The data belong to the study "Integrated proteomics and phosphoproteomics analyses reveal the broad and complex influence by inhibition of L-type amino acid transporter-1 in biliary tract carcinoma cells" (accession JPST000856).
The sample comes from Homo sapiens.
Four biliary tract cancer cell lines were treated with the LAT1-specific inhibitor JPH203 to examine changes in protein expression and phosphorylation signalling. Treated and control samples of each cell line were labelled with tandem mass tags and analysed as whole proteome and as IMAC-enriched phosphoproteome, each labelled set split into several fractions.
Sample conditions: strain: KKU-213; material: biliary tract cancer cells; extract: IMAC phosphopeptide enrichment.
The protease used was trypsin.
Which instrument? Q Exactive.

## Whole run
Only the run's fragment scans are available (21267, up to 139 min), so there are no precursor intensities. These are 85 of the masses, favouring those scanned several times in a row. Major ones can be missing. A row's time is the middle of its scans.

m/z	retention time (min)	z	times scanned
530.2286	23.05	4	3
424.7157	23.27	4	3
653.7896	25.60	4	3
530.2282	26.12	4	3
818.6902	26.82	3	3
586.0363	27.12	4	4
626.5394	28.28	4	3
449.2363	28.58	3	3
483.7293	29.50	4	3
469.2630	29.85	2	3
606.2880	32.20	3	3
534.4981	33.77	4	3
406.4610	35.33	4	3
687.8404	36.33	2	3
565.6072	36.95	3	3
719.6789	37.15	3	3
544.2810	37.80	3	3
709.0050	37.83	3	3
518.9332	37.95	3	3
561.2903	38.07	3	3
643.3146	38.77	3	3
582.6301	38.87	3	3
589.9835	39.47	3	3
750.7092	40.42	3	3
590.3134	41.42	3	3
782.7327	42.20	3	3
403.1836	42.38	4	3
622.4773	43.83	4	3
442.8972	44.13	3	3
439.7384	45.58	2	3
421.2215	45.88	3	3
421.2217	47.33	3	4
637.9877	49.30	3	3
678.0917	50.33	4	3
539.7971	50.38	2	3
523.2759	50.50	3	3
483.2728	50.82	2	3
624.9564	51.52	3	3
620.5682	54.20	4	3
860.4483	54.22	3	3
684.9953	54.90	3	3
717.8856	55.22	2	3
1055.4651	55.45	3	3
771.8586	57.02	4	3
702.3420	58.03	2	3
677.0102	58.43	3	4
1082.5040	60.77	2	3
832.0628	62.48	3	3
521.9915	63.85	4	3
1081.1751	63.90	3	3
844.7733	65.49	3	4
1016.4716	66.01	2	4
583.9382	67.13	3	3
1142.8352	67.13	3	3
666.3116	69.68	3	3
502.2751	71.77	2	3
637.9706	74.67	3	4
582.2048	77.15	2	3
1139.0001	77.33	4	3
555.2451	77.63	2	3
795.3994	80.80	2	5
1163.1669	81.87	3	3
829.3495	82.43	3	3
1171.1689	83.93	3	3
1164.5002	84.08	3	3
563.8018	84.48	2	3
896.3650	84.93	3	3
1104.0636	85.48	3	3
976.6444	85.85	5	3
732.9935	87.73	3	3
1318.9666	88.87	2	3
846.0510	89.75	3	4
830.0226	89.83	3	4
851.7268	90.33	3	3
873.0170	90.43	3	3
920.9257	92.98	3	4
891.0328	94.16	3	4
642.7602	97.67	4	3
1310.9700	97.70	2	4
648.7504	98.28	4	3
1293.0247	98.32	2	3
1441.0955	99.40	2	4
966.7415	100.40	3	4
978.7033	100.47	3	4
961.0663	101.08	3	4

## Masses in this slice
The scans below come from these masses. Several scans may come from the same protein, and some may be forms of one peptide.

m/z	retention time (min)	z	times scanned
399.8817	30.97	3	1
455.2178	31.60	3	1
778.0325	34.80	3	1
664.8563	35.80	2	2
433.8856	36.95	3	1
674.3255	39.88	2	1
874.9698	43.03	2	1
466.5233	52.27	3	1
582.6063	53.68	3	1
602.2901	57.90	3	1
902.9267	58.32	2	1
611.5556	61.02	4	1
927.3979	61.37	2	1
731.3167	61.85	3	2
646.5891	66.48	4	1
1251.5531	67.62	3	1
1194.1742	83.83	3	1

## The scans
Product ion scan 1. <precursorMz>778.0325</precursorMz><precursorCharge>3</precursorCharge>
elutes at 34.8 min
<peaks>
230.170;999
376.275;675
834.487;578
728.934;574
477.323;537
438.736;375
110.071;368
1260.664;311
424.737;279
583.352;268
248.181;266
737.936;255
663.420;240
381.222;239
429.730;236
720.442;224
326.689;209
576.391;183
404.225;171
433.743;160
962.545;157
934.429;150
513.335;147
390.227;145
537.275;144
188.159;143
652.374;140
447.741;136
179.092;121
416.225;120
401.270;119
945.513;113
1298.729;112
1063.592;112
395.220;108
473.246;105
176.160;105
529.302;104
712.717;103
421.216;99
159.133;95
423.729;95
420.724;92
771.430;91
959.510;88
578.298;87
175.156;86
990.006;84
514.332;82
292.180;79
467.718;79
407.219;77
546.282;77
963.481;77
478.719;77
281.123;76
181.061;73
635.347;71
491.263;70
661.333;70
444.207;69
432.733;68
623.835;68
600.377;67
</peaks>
Peak labels: 376.275 [y1 +K[+229.1629]], 513.335 [y2 +H], 771.430 [y5 +GSN], 959.510 [y7 +ST], 491.263 [b3 +[+229.1629]-SSS], 578.298 [b4 +S], 661.333 [b5-H3PO4], 934.429 [b8-H3PO4], 110.071 [H immonium], 230.170 [cleaved tag]
Best match: [+229.1629]-SSSST[+79.9663]GSEVGGQSTGSNHK[+229.1629] (prob. 50%) or [+229.1629]-SSSSTGS[+79.9663]EVGGQSTGSNHK[+229.1629] (prob. 35%)

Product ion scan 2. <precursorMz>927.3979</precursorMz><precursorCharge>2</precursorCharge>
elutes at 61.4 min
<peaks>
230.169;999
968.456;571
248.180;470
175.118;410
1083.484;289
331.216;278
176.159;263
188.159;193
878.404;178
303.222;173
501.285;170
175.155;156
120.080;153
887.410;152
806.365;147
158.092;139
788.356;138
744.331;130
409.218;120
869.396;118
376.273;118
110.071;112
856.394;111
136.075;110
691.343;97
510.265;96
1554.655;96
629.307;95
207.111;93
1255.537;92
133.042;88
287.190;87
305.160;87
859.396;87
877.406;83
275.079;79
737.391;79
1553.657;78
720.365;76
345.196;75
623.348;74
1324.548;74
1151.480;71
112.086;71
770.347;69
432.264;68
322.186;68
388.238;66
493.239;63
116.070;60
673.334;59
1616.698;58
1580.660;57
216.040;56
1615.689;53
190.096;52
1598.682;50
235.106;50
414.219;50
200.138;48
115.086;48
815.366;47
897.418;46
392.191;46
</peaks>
Peak labels: 175.118 [y1 +R], 322.186 [y2 +F], 409.218 [y3 +S], 510.265 [y4 +T], 623.348 [y5 +L], 737.391 [y6 +N], 897.418 [y7 +C[+57.0215]], 968.456 [y8 +A], 1083.484 [y9 +D], 1255.537 [y11 +GD], 331.216 [b1 +[+229.1629]-T], 432.264 [b2 +T], 158.092 [y1-NH3], 305.160 [y2-NH3], 392.191 [y3-NH3], 493.239 [y4-NH3], 720.365 [y6-NH3], 1324.548 [y12-H3PO4], 501.285 [b3-H3PO4], 673.334 [b5-H3PO4], 788.356 [b6-H3PO4], 859.396 [b7-H3PO4], 303.222 [a1], 878.404 [parent-H3PO4²⁺], 207.111 [int(SF-CO)], 235.106 [int(SF)], 275.079 [int(C[+57.0215]N)], 112.086 [R-NH3 immonium], 120.080 [F immonium], 133.042 [C(cam) immonium], 230.169 [cleaved tag]
Best match: [+229.1629]-TTS[+79.9663]GDDAC[+57.0215]NLTSFR (prob. 99%)

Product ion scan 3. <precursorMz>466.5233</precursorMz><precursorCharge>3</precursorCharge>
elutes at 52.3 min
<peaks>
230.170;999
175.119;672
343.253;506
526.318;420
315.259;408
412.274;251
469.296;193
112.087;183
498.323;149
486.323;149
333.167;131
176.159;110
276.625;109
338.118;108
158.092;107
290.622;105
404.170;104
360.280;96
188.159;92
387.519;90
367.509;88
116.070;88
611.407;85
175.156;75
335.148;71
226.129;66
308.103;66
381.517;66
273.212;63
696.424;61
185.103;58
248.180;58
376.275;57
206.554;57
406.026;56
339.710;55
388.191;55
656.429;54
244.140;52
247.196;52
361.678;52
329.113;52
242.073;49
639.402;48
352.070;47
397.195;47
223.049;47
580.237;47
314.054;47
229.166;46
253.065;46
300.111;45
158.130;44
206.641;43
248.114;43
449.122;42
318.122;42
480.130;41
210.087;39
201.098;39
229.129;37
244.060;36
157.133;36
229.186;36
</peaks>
Peak labels: no ion series assigned
Best match: unidentified

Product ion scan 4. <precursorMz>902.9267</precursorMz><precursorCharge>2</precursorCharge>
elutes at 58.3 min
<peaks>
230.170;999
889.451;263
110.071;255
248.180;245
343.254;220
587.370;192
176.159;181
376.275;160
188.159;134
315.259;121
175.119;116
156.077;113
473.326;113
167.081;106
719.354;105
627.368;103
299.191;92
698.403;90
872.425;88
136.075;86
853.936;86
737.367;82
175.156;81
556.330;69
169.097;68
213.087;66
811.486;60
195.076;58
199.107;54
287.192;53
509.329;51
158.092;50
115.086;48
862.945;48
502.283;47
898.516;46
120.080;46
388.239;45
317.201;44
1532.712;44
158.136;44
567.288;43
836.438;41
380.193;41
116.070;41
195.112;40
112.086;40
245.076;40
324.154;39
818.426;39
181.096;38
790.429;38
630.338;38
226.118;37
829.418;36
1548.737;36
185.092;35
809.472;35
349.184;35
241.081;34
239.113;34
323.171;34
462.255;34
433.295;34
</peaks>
Peak labels: 175.119 [y1 +R], 567.288 [y5], 889.451 [y8 +PPQ], 158.092 [y1-NH3], 872.425 [y8-NH3], 462.255 [b2-H3PO4], 719.354 [b4-H3PO4], 818.426 [b5-H3PO4], 853.936 [parent-H3PO4²⁺], 112.086 [R-NH3 immonium], 120.080 [F immonium], 136.075 [Y immonium], 230.170 [cleaved tag]
Best match: [+229.1629]-S[+79.9663]YEQVPPQGFTSR (prob. 90%)

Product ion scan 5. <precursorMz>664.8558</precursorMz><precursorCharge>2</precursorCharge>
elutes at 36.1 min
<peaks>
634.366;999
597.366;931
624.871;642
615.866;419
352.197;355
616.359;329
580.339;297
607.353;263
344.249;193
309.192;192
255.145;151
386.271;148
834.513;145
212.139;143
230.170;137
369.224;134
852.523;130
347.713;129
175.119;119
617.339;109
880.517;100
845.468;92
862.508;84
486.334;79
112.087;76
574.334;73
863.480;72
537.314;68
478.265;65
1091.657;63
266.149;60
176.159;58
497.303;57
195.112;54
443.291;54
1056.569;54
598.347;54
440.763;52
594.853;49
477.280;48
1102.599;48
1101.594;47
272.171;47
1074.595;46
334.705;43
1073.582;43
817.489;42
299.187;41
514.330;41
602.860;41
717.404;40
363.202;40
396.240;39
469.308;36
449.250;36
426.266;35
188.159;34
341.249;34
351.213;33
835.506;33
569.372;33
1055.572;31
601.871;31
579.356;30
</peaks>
Peak labels: 175.119 [y1 +R], 272.171 [y2 +P], 369.224 [y3 +P], 537.314 [y5 +PA], 634.366 [y6 +P], 386.271 [b1 +[+229.1629]-R], 443.291 [b2 +G], 514.330 [b3 +A], 255.145 [y2-NH3], 351.213 [y3-H2O], 352.197 [y3-NH3], 617.339 [y6-NH3], 717.404 [y7-H3PO4], 845.468 [y9-H3PO4], 426.266 [b2-NH3], 497.303 [b3-NH3], 597.366 [b4-H3PO4], 347.713 [b5-H3PO4²⁺], 396.240 [b6-H3PO4²⁺], 862.508 [b7-H3PO4], 486.334 [a3], 615.866 [parent-H3PO4²⁺], 195.112 [int(PP)], 266.149 [int(PPA)], 363.202 [int(PPAP)], 112.087 [R-NH3 immonium], 230.170 [cleaved tag]
Best match: [+229.1629]-RGAT[+79.9663]PPAPPR (prob. 99%)

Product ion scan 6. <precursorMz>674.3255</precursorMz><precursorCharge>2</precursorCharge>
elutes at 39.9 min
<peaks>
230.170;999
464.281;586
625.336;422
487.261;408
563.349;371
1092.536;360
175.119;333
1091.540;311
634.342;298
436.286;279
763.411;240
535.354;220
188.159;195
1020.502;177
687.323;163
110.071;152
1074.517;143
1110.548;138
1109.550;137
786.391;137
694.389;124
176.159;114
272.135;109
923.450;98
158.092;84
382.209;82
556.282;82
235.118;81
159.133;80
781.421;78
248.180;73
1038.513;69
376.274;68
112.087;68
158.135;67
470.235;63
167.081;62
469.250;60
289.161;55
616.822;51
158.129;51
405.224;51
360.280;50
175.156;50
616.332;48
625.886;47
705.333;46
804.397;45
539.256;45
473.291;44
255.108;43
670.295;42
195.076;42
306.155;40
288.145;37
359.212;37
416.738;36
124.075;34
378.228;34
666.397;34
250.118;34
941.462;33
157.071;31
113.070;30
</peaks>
Peak labels: 175.119 [y1 +R], 289.161 [y2 +N], 487.261 [y4 +PT], 464.281 [b2 +[+229.1629]-PH], 563.349 [b3 +V], 694.389 [b4 +M], 158.092 [y1-NH3], 272.135 [y2-NH3], 469.250 [y4-H2O], 470.235 [y4-NH3], 556.282 [y5-H3PO4], 687.323 [y6-H3PO4], 786.391 [y7-H3PO4], 923.450 [y8-H3PO4], 763.411 [b5-H3PO4], 382.209 [b5-H3PO4²⁺], 436.286 [a2], 535.354 [a3], 666.397 [a4], 625.336 [parent-H3PO4²⁺], 110.071 [H immonium], 112.087 [R-NH3 immonium], 230.170 [cleaved tag]
Best match: [+229.1629]-PHVMS[+79.9663]PTNR (prob. 99%)

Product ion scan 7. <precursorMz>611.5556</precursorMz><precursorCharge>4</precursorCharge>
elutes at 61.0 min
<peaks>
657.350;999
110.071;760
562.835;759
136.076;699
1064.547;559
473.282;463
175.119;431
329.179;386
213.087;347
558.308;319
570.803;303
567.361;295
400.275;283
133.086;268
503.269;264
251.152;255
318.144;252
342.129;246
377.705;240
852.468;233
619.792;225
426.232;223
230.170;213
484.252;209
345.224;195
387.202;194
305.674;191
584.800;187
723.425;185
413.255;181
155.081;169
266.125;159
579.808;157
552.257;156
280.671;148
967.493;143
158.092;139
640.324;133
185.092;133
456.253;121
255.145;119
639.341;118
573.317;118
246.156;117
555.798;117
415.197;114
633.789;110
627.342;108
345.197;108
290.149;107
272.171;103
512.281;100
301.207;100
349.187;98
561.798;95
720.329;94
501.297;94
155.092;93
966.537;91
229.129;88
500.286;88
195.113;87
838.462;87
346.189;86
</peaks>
Peak labels: 175.119 [y1 +R], 246.156 [y2 +A], 345.224 [y3 +V], 473.282 [y4 +Q], 305.674 [y5²⁺ +H], 723.425 [y6 +L], 852.468 [y7 +E], 967.493 [y8 +D], 484.252 [y8²⁺], 1064.547 [y9 +P], 345.197 [b1 +[+229.1629]-D], 501.297 [b2 +R], 251.152 [b2²⁺], 552.257 [b8²⁺], 633.789 [b9²⁺ +Y], 158.092 [y1-NH3], 229.129 [y2-NH3], 456.253 [y4-NH3], 657.350 [b4-H3PO4], 329.179 [b4-H3PO4²⁺], 377.705 [b5-H3PO4²⁺], 426.232 [b6-H3PO4²⁺], 503.269 [b8-H3PO4²⁺], 584.800 [b9-H3PO4²⁺], 155.081 [int(PG)], 185.092 [int(PD-CO)], 195.113 [int(PP)], 213.087 [int(PD)], 266.125 [int(HQ)], 318.144 [int(PGY)], 342.129 [int(PDE)], 349.187 [int(PPPG)], 415.197 [int(PPGY)], 720.329 [int(PDELHQ)], 110.071 [H immonium], 136.076 [Y immonium], 230.170 [cleaved tag]
Best match: [+229.1629]-DRSS[+79.9663]PPPGYIPDELHQVAR (prob. 85%) or [+229.1629]-DRS[+79.9663]SPPPGYIPDELHQVAR (prob. 15%)

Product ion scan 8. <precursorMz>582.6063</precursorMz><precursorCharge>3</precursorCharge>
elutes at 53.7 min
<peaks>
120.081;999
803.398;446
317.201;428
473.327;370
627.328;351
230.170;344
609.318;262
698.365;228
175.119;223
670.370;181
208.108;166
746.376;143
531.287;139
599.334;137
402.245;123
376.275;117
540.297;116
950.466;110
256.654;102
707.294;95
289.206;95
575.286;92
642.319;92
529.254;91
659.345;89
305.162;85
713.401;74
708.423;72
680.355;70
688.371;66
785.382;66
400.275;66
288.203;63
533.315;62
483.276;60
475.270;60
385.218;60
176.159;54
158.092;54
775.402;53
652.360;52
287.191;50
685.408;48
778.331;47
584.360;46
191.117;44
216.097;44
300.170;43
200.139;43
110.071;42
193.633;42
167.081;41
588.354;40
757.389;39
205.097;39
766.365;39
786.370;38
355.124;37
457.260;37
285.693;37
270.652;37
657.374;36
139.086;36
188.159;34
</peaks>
Peak labels: 175.119 [y1 +R], 288.203 [y2 +L], 402.245 [y3 +N], 531.287 [y4 +E], 659.345 [y5 +Q], 746.376 [y6 +S], 803.398 [y7 +G], 950.466 [y8 +F], 317.201 [b1 +[+229.1629]-S], 158.092 [y1-NH3], 385.218 [y3-NH3], 642.319 [y5-NH3], 785.382 [y7-H2O], 786.370 [y7-NH3], 483.276 [b3-H3PO4], 540.297 [b4-H3PO4], 627.328 [b5-H3PO4], 707.294 [b5-H2O], 698.365 [b6-H3PO4], 778.331 [b6-H2O], 289.206 [a1], 205.097 [int(FG)], 216.097 [int(SQ)], 120.081 [F immonium], 230.170 [cleaved tag]
Best match: [+229.1629]-SPS[+79.9663]GSAFGSQENLR (prob. 95%)

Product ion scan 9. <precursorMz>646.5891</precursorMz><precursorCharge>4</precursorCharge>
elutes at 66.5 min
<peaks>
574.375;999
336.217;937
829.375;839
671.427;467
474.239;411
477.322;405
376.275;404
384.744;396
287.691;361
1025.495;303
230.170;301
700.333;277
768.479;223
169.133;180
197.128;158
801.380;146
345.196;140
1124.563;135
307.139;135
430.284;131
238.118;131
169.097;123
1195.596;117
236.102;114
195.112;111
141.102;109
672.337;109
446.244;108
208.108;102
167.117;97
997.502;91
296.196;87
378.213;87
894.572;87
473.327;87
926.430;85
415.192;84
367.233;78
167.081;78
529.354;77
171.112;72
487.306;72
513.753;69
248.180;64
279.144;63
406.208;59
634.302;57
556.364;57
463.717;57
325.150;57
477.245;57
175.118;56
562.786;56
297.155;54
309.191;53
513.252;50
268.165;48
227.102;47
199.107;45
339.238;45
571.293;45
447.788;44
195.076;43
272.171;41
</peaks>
Peak labels: 376.275 [y1 +K[+229.1629]], 477.322 [y2 +T], 574.375 [y3 +P], 287.691 [y3²⁺], 671.427 [y4 +P], 336.217 [y4²⁺], 768.479 [y5 +P], 384.744 [y5²⁺], 345.196 [b1 +[+229.1629]-D], 474.239 [b2 +E], 571.293 [b3 +P], 700.333 [b4 +E], 829.375 [b5 +E], 926.430 [b6 +P], 1025.495 [b7 +V], 1124.563 [b8 +V], 1195.596 [b9 +A], 556.364 [y3-H2O], 446.244 [a2], 672.337 [a4], 801.380 [a5], 997.502 [a7], 141.102 [int(PA-CO)], 167.117 [int(PP-CO)], 169.097 [int(PA)], 169.133 [int(PV-CO)], 171.112 [int(VA)], 195.112 [int(PP)], 197.128 [int(PV)], 199.107 [int(PT)], 227.102 [int(EP)], 268.165 [int(PAV)], 296.196 [int(PVV)], 367.233 [int(PVVA)], 230.170 [cleaved tag]
Best match: [+229.1629]-DEPEEPVVAVSS[+79.9663]PAVPPPTK[+229.1629] (prob. 75%) or [+229.1629]-DEPEEPVVAVS[+79.9663]SPAVPPPTK[+229.1629] (prob. 25%)

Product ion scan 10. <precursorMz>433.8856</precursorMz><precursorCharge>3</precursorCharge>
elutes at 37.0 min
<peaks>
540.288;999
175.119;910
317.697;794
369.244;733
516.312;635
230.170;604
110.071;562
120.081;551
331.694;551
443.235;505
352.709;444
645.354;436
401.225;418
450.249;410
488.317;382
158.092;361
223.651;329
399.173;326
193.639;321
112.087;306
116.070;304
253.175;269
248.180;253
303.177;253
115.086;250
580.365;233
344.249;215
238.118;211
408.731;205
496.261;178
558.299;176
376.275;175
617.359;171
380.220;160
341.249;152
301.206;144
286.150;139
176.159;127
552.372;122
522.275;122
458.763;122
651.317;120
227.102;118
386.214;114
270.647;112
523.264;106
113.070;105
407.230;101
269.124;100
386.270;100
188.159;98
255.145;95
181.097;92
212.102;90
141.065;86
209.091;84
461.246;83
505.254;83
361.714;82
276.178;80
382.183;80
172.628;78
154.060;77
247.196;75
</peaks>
Peak labels: 175.119 [y1 +R], 303.177 [y2 +Q], 386.270 [b1 +[+229.1629]-R], 193.639 [b1²⁺], 331.694 [b3²⁺ +FE], 380.220 [b4²⁺ +P], 408.731 [b5²⁺ +G], 158.092 [y1-NH3], 286.150 [y2-NH3], 386.214 [y3-H3PO4], 443.235 [y4-H3PO4], 540.288 [y5-H3PO4], 270.647 [y5-H3PO4²⁺], 516.312 [b2-NH3], 645.354 [b3-NH3], 450.249 [b6-H3PO4²⁺], 401.225 [parent-H3PO4³⁺], 209.091 [int(EP-H2O)], 227.102 [int(EP)], 112.087 [R-NH3 immonium], 120.081 [F immonium], 230.170 [cleaved tag]
Best match: [+229.1629]-RFEPGT[+79.9663]QR (prob. 99%)

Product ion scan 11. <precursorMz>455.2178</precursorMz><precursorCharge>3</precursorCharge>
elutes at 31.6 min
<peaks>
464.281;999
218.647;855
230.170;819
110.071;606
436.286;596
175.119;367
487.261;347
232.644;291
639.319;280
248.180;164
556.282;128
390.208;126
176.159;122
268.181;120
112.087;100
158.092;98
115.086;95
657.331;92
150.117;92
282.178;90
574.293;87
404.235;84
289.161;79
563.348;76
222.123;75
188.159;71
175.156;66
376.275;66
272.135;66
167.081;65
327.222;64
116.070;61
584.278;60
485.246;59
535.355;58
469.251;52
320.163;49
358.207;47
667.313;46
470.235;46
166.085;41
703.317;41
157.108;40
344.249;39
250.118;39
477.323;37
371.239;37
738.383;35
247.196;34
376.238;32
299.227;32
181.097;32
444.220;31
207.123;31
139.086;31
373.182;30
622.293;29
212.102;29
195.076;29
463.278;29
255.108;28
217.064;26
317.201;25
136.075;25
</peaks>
Against scan 6, the neutral mass is about 16.00 Da heavier. Shared peaks include that scan's b2, b3, y1, y2 and y4.
Peak labels: 175.119 [y1 +R], 289.161 [y2 +N], 390.208 [y3 +T], 487.261 [y4 +P], 327.222 [b1 +[+229.1629]-P], 464.281 [b2 +H], 232.644 [b2²⁺], 563.348 [b3 +V], 282.178 [b3²⁺], 157.108 [y1-H2O], 158.092 [y1-NH3], 272.135 [y2-NH3], 373.182 [y3-NH3], 469.251 [y4-H2O], 470.235 [y4-NH3], 556.282 [y5-H3PO4], 703.317 [y6-H3PO4], 299.227 [a1], 436.286 [a2], 535.355 [a3], 110.071 [H immonium], 112.087 [R-NH3 immonium], 230.170 [cleaved tag]
Best match: [+229.1629]-PHVM[+15.9949]S[+79.9663]PTNR (prob. 99%)

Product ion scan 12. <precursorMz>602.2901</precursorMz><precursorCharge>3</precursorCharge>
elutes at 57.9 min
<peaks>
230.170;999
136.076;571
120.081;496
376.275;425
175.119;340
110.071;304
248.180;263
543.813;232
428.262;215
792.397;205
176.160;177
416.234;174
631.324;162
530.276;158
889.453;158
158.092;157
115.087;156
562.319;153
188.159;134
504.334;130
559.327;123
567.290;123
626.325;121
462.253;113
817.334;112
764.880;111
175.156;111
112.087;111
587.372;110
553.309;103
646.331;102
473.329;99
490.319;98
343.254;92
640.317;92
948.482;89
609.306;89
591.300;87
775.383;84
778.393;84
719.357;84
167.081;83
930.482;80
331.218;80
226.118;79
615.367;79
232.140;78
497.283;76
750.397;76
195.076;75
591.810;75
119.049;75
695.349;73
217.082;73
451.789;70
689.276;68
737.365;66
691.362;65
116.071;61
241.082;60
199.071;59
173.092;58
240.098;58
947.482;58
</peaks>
The same neutral mass as scan 4, at another charge and at about the same time. The peaks in common include scan 4's y1, y5 and y8.
Peak labels: 175.119 [y1 +R], 567.290 [y5], 695.349 [y6 +Q], 792.397 [y7 +P], 889.453 [y8 +P], 689.276 [b3 +[+229.1629]-S[+79.9663]YE], 817.334 [b4 +Q], 158.092 [y1-NH3], 462.253 [b2-H3PO4], 591.300 [b3-H3PO4], 719.357 [b4-H3PO4], 112.087 [R-NH3 immonium], 120.081 [F immonium], 136.076 [Y immonium], 230.170 [cleaved tag]
Best match: [+229.1629]-S[+79.9663]YEQVPPQGFTSR (prob. 95%)

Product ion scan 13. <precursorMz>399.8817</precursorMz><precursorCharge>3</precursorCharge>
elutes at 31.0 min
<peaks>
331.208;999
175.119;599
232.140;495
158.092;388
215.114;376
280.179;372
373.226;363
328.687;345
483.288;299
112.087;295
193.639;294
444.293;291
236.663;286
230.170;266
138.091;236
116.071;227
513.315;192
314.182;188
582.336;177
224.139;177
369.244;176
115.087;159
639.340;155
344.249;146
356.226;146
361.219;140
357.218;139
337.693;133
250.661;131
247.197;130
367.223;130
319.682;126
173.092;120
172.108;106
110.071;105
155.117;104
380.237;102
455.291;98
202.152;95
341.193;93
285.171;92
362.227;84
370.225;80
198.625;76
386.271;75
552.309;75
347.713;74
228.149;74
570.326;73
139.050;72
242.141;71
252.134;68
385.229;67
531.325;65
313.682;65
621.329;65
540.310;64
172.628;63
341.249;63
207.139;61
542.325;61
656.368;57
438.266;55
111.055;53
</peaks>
Peak labels: 175.119 [y1 +R], 232.140 [y2 +G], 331.208 [y3 +V], 444.293 [y4 +I], 531.325 [y5 +S], 386.271 [b1 +[+229.1629]-R], 193.639 [b1²⁺], 250.661 [b2²⁺ +N], 158.092 [y1-NH3], 215.114 [y2-NH3], 314.182 [y3-NH3], 513.315 [y5-H2O], 483.288 [b2-NH3], 285.171 [b3-H3PO4²⁺], 656.368 [b4-H3PO4], 328.687 [b4-H3PO4²⁺], 385.229 [b5-H3PO4²⁺], 367.223 [parent-H3PO4³⁺], 112.087 [R-NH3 immonium], 230.170 [cleaved tag]
Best match: [+229.1629]-RNS[+79.9663]SIVGR (prob. 80%) or [+229.1629]-RNSS[+79.9663]IVGR (prob. 20%)

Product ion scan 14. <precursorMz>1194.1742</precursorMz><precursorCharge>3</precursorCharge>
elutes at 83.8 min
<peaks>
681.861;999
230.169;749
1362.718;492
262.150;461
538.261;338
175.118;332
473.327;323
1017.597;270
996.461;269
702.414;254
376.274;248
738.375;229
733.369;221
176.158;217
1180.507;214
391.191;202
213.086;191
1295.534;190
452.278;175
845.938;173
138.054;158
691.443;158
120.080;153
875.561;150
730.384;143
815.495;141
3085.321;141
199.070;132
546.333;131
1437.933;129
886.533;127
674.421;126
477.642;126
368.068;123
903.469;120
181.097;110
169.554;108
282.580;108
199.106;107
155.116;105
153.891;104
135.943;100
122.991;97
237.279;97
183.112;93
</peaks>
Peak labels: 175.118 [y1 +R], 262.150 [y2 +S], 391.191 [y3 +E], 538.261 [y4 +F], 738.375 [y6 +TV], 996.461 [y8 +EE], 452.278 [b6²⁺], 1017.597 [b7 +N], 1362.718 [b10 +TED], 681.861 [b10²⁺], 730.384 [b11²⁺ +P], 1180.507 [y10-H3PO4], 1295.534 [y11-H3PO4], 702.414 [b4-NH3], 815.495 [b5-NH3], 886.533 [b6-NH3], 181.097 [int(PT-H2O)], 199.106 [int(PT)], 213.086 [int(DP)], 120.080 [F immonium], 230.169 [cleaved tag]
Best match: [+229.1629]-RYGLLANTEDPTEM[+15.9949]AS[+79.9663]LDS[+79.9663]DEETVFESR (prob. 55%) or [+229.1629]-RYGLLANTEDPT[+79.9663]EM[+15.9949]ASLDS[+79.9663]DEETVFESR (prob. 35%)

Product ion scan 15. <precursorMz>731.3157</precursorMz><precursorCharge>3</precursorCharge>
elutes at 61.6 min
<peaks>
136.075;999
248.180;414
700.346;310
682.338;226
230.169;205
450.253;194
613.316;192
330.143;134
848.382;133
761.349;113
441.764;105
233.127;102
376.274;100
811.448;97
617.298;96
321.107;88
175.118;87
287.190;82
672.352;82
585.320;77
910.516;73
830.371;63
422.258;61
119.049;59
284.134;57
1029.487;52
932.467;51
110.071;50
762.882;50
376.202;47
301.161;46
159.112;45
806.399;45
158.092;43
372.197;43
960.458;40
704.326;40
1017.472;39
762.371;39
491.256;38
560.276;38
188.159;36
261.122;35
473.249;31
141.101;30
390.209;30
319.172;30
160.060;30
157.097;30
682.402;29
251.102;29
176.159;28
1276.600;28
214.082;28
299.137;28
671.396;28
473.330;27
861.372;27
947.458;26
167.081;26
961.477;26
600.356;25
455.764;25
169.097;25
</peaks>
Peak labels: no ion series assigned
Best match: no reliable match

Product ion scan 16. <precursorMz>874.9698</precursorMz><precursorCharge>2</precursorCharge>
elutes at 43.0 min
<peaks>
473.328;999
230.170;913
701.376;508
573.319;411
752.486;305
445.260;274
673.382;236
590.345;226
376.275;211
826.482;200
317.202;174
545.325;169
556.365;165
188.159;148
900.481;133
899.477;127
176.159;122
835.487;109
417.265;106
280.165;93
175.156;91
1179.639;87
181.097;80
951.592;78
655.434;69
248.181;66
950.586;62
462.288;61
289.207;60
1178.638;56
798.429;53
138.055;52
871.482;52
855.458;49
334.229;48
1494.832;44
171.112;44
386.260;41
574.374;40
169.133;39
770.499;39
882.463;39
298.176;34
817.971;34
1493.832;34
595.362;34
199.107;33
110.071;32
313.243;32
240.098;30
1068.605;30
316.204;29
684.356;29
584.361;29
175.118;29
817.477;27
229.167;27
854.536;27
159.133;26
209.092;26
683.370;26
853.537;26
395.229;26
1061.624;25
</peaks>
Peak labels: 376.275 [y1 +K[+229.1629]], 473.328 [y2 +P], 317.202 [b1 +[+229.1629]-S], 445.260 [b2 +Q], 573.319 [b3 +Q], 701.376 [b4 +Q], 798.429 [b5 +P], 899.477 [b6 +T], 556.365 [y3-H3PO4], 655.434 [y4-H3PO4], 752.486 [y5-H3PO4], 853.537 [y6-H3PO4], 950.586 [y7-H3PO4], 683.370 [b4-H2O], 684.356 [b4-NH3], 1178.638 [b9-H3PO4], 289.207 [a1], 417.265 [a2], 545.325 [a3], 673.382 [a4], 871.482 [a6], 171.112 [int(PT-CO)], 181.097 [int(PT-H2O)], 199.107 [int(PT)], 280.165 [int(TPV-H2O)], 298.176 [int(TPV)], 395.229 [int(PTPV)], 230.170 [cleaved tag], 854.536 [y6-H3PO4 13C], 900.481 [b6 13C]
Best match: [+229.1629]-SQQQPTPVT[+79.9663]PK[+229.1629] (prob. 99%)

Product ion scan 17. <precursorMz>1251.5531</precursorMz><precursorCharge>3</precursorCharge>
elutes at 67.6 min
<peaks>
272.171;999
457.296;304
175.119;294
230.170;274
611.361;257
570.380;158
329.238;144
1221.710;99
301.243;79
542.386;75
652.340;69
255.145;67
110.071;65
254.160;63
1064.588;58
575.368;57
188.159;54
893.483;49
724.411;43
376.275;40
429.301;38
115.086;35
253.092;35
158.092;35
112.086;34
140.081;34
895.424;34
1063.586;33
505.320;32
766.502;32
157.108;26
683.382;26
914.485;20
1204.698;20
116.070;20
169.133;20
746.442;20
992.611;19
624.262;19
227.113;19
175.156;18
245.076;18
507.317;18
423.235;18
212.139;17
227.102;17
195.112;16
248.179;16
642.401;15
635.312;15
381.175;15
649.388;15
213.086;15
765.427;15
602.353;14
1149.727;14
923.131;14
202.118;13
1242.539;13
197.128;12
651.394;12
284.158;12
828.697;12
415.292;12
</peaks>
Peak labels: 175.119 [y1 +R], 272.171 [y2 +P], 895.424 [y7], 329.238 [b1 +[+229.1629]-V], 457.296 [b2 +Q], 570.380 [b3 +I], 766.502 [b5 +PV], 505.320 [b7²⁺ +SR], 1221.710 [b9 +PD], 611.361 [b9²⁺], 724.411 [b11²⁺ +PE], 157.108 [y1-H2O], 158.092 [y1-NH3], 254.160 [y2-H2O], 255.145 [y2-NH3], 1242.539 [y10-H3PO4], 992.611 [b7-NH3], 602.353 [b9-H2O²⁺], 914.485 [b15-H3PO4²⁺], 301.243 [a1], 429.301 [a2], 542.386 [a3], 169.133 [int(PV-CO)], 197.128 [int(PV)], 213.086 [int(PD)], 227.102 [int(PE)], 245.076 [int(ED)], 253.092 [int(HD)], 284.158 [int(PVS)], 652.340 [int(PVSRPD)], 110.071 [H immonium], 112.086 [R-NH3 immonium], 230.170 [cleaved tag]
Best match: [+229.1629]-VQIPVSRPDPEPVS[+79.9663]DNEEDS[+79.9663]YDEEIHDPR (prob. 85%)

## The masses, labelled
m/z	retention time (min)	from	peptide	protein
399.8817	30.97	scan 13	[+229.1629]-RNS[+79.9663]SIVGR (site uncertain)	DOCK7
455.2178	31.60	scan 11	[+229.1629]-PHVM[+15.9949]S[+79.9663]PTNR	RERE
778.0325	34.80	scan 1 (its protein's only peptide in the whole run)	[+229.1629]-SSSST[+79.9663]GSEVGGQSTGSNHK[+229.1629] (site uncertain)	TNRC6B (rests on one peptide)
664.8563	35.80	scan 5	[+229.1629]-RGAT[+79.9663]PPAPPR	SAMD1
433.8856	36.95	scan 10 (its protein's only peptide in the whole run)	[+229.1629]-RFEPGT[+79.9663]QR	MOB3C (rests on one peptide)
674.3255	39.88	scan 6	[+229.1629]-PHVMS[+79.9663]PTNR	RERE
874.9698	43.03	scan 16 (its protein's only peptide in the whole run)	[+229.1629]-SQQQPTPVT[+79.9663]PK[+229.1629]	KAT7 (rests on one peptide)
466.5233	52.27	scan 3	unknown	-
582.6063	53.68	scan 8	[+229.1629]-SPS[+79.9663]GSAFGSQENLR	DOCK7
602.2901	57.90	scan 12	[+229.1629]-S[+79.9663]YEQVPPQGFTSR	TJP1
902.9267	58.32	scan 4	[+229.1629]-S[+79.9663]YEQVPPQGFTSR	TJP1
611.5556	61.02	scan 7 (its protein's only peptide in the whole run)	[+229.1629]-DRSS[+79.9663]PPPGYIPDELHQVAR (site uncertain)	MAP3K2 (rests on one peptide)
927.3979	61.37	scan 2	[+229.1629]-TTS[+79.9663]GDDAC[+57.0215]NLTSFR	DOCK7
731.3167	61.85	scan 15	unknown	-
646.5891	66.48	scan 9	[+229.1629]-DEPEEPVVAVSS[+79.9663]PAVPPPTK[+229.1629] (site uncertain)	BRD4
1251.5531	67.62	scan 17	[+229.1629]-VQIPVSRPDPEPVS[+79.9663]DNEEDS[+79.9663]YDEEIHDPR	TJP1
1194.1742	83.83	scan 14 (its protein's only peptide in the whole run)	[+229.1629]-RYGLLANTEDPTEM[+15.9949]AS[+79.9663]LDS[+79.9663]DEETVFESR (site uncertain)	FAM174C (rests on one peptide)

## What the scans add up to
- Scans 2, 8 and 13: 3 peptides of Dedicator of cytokinesis protein 7 (DOCK7, Q96N67). These scans cover residues 437-444, 450-463 and 1430-1443 of its 2140 residues.
- Scans 4, 12 and 17: 2 peptides of Tight junction protein 1 (TJP1, Q07157). These scans cover residues 112-140 and 1198-1210 of its 1748 residues.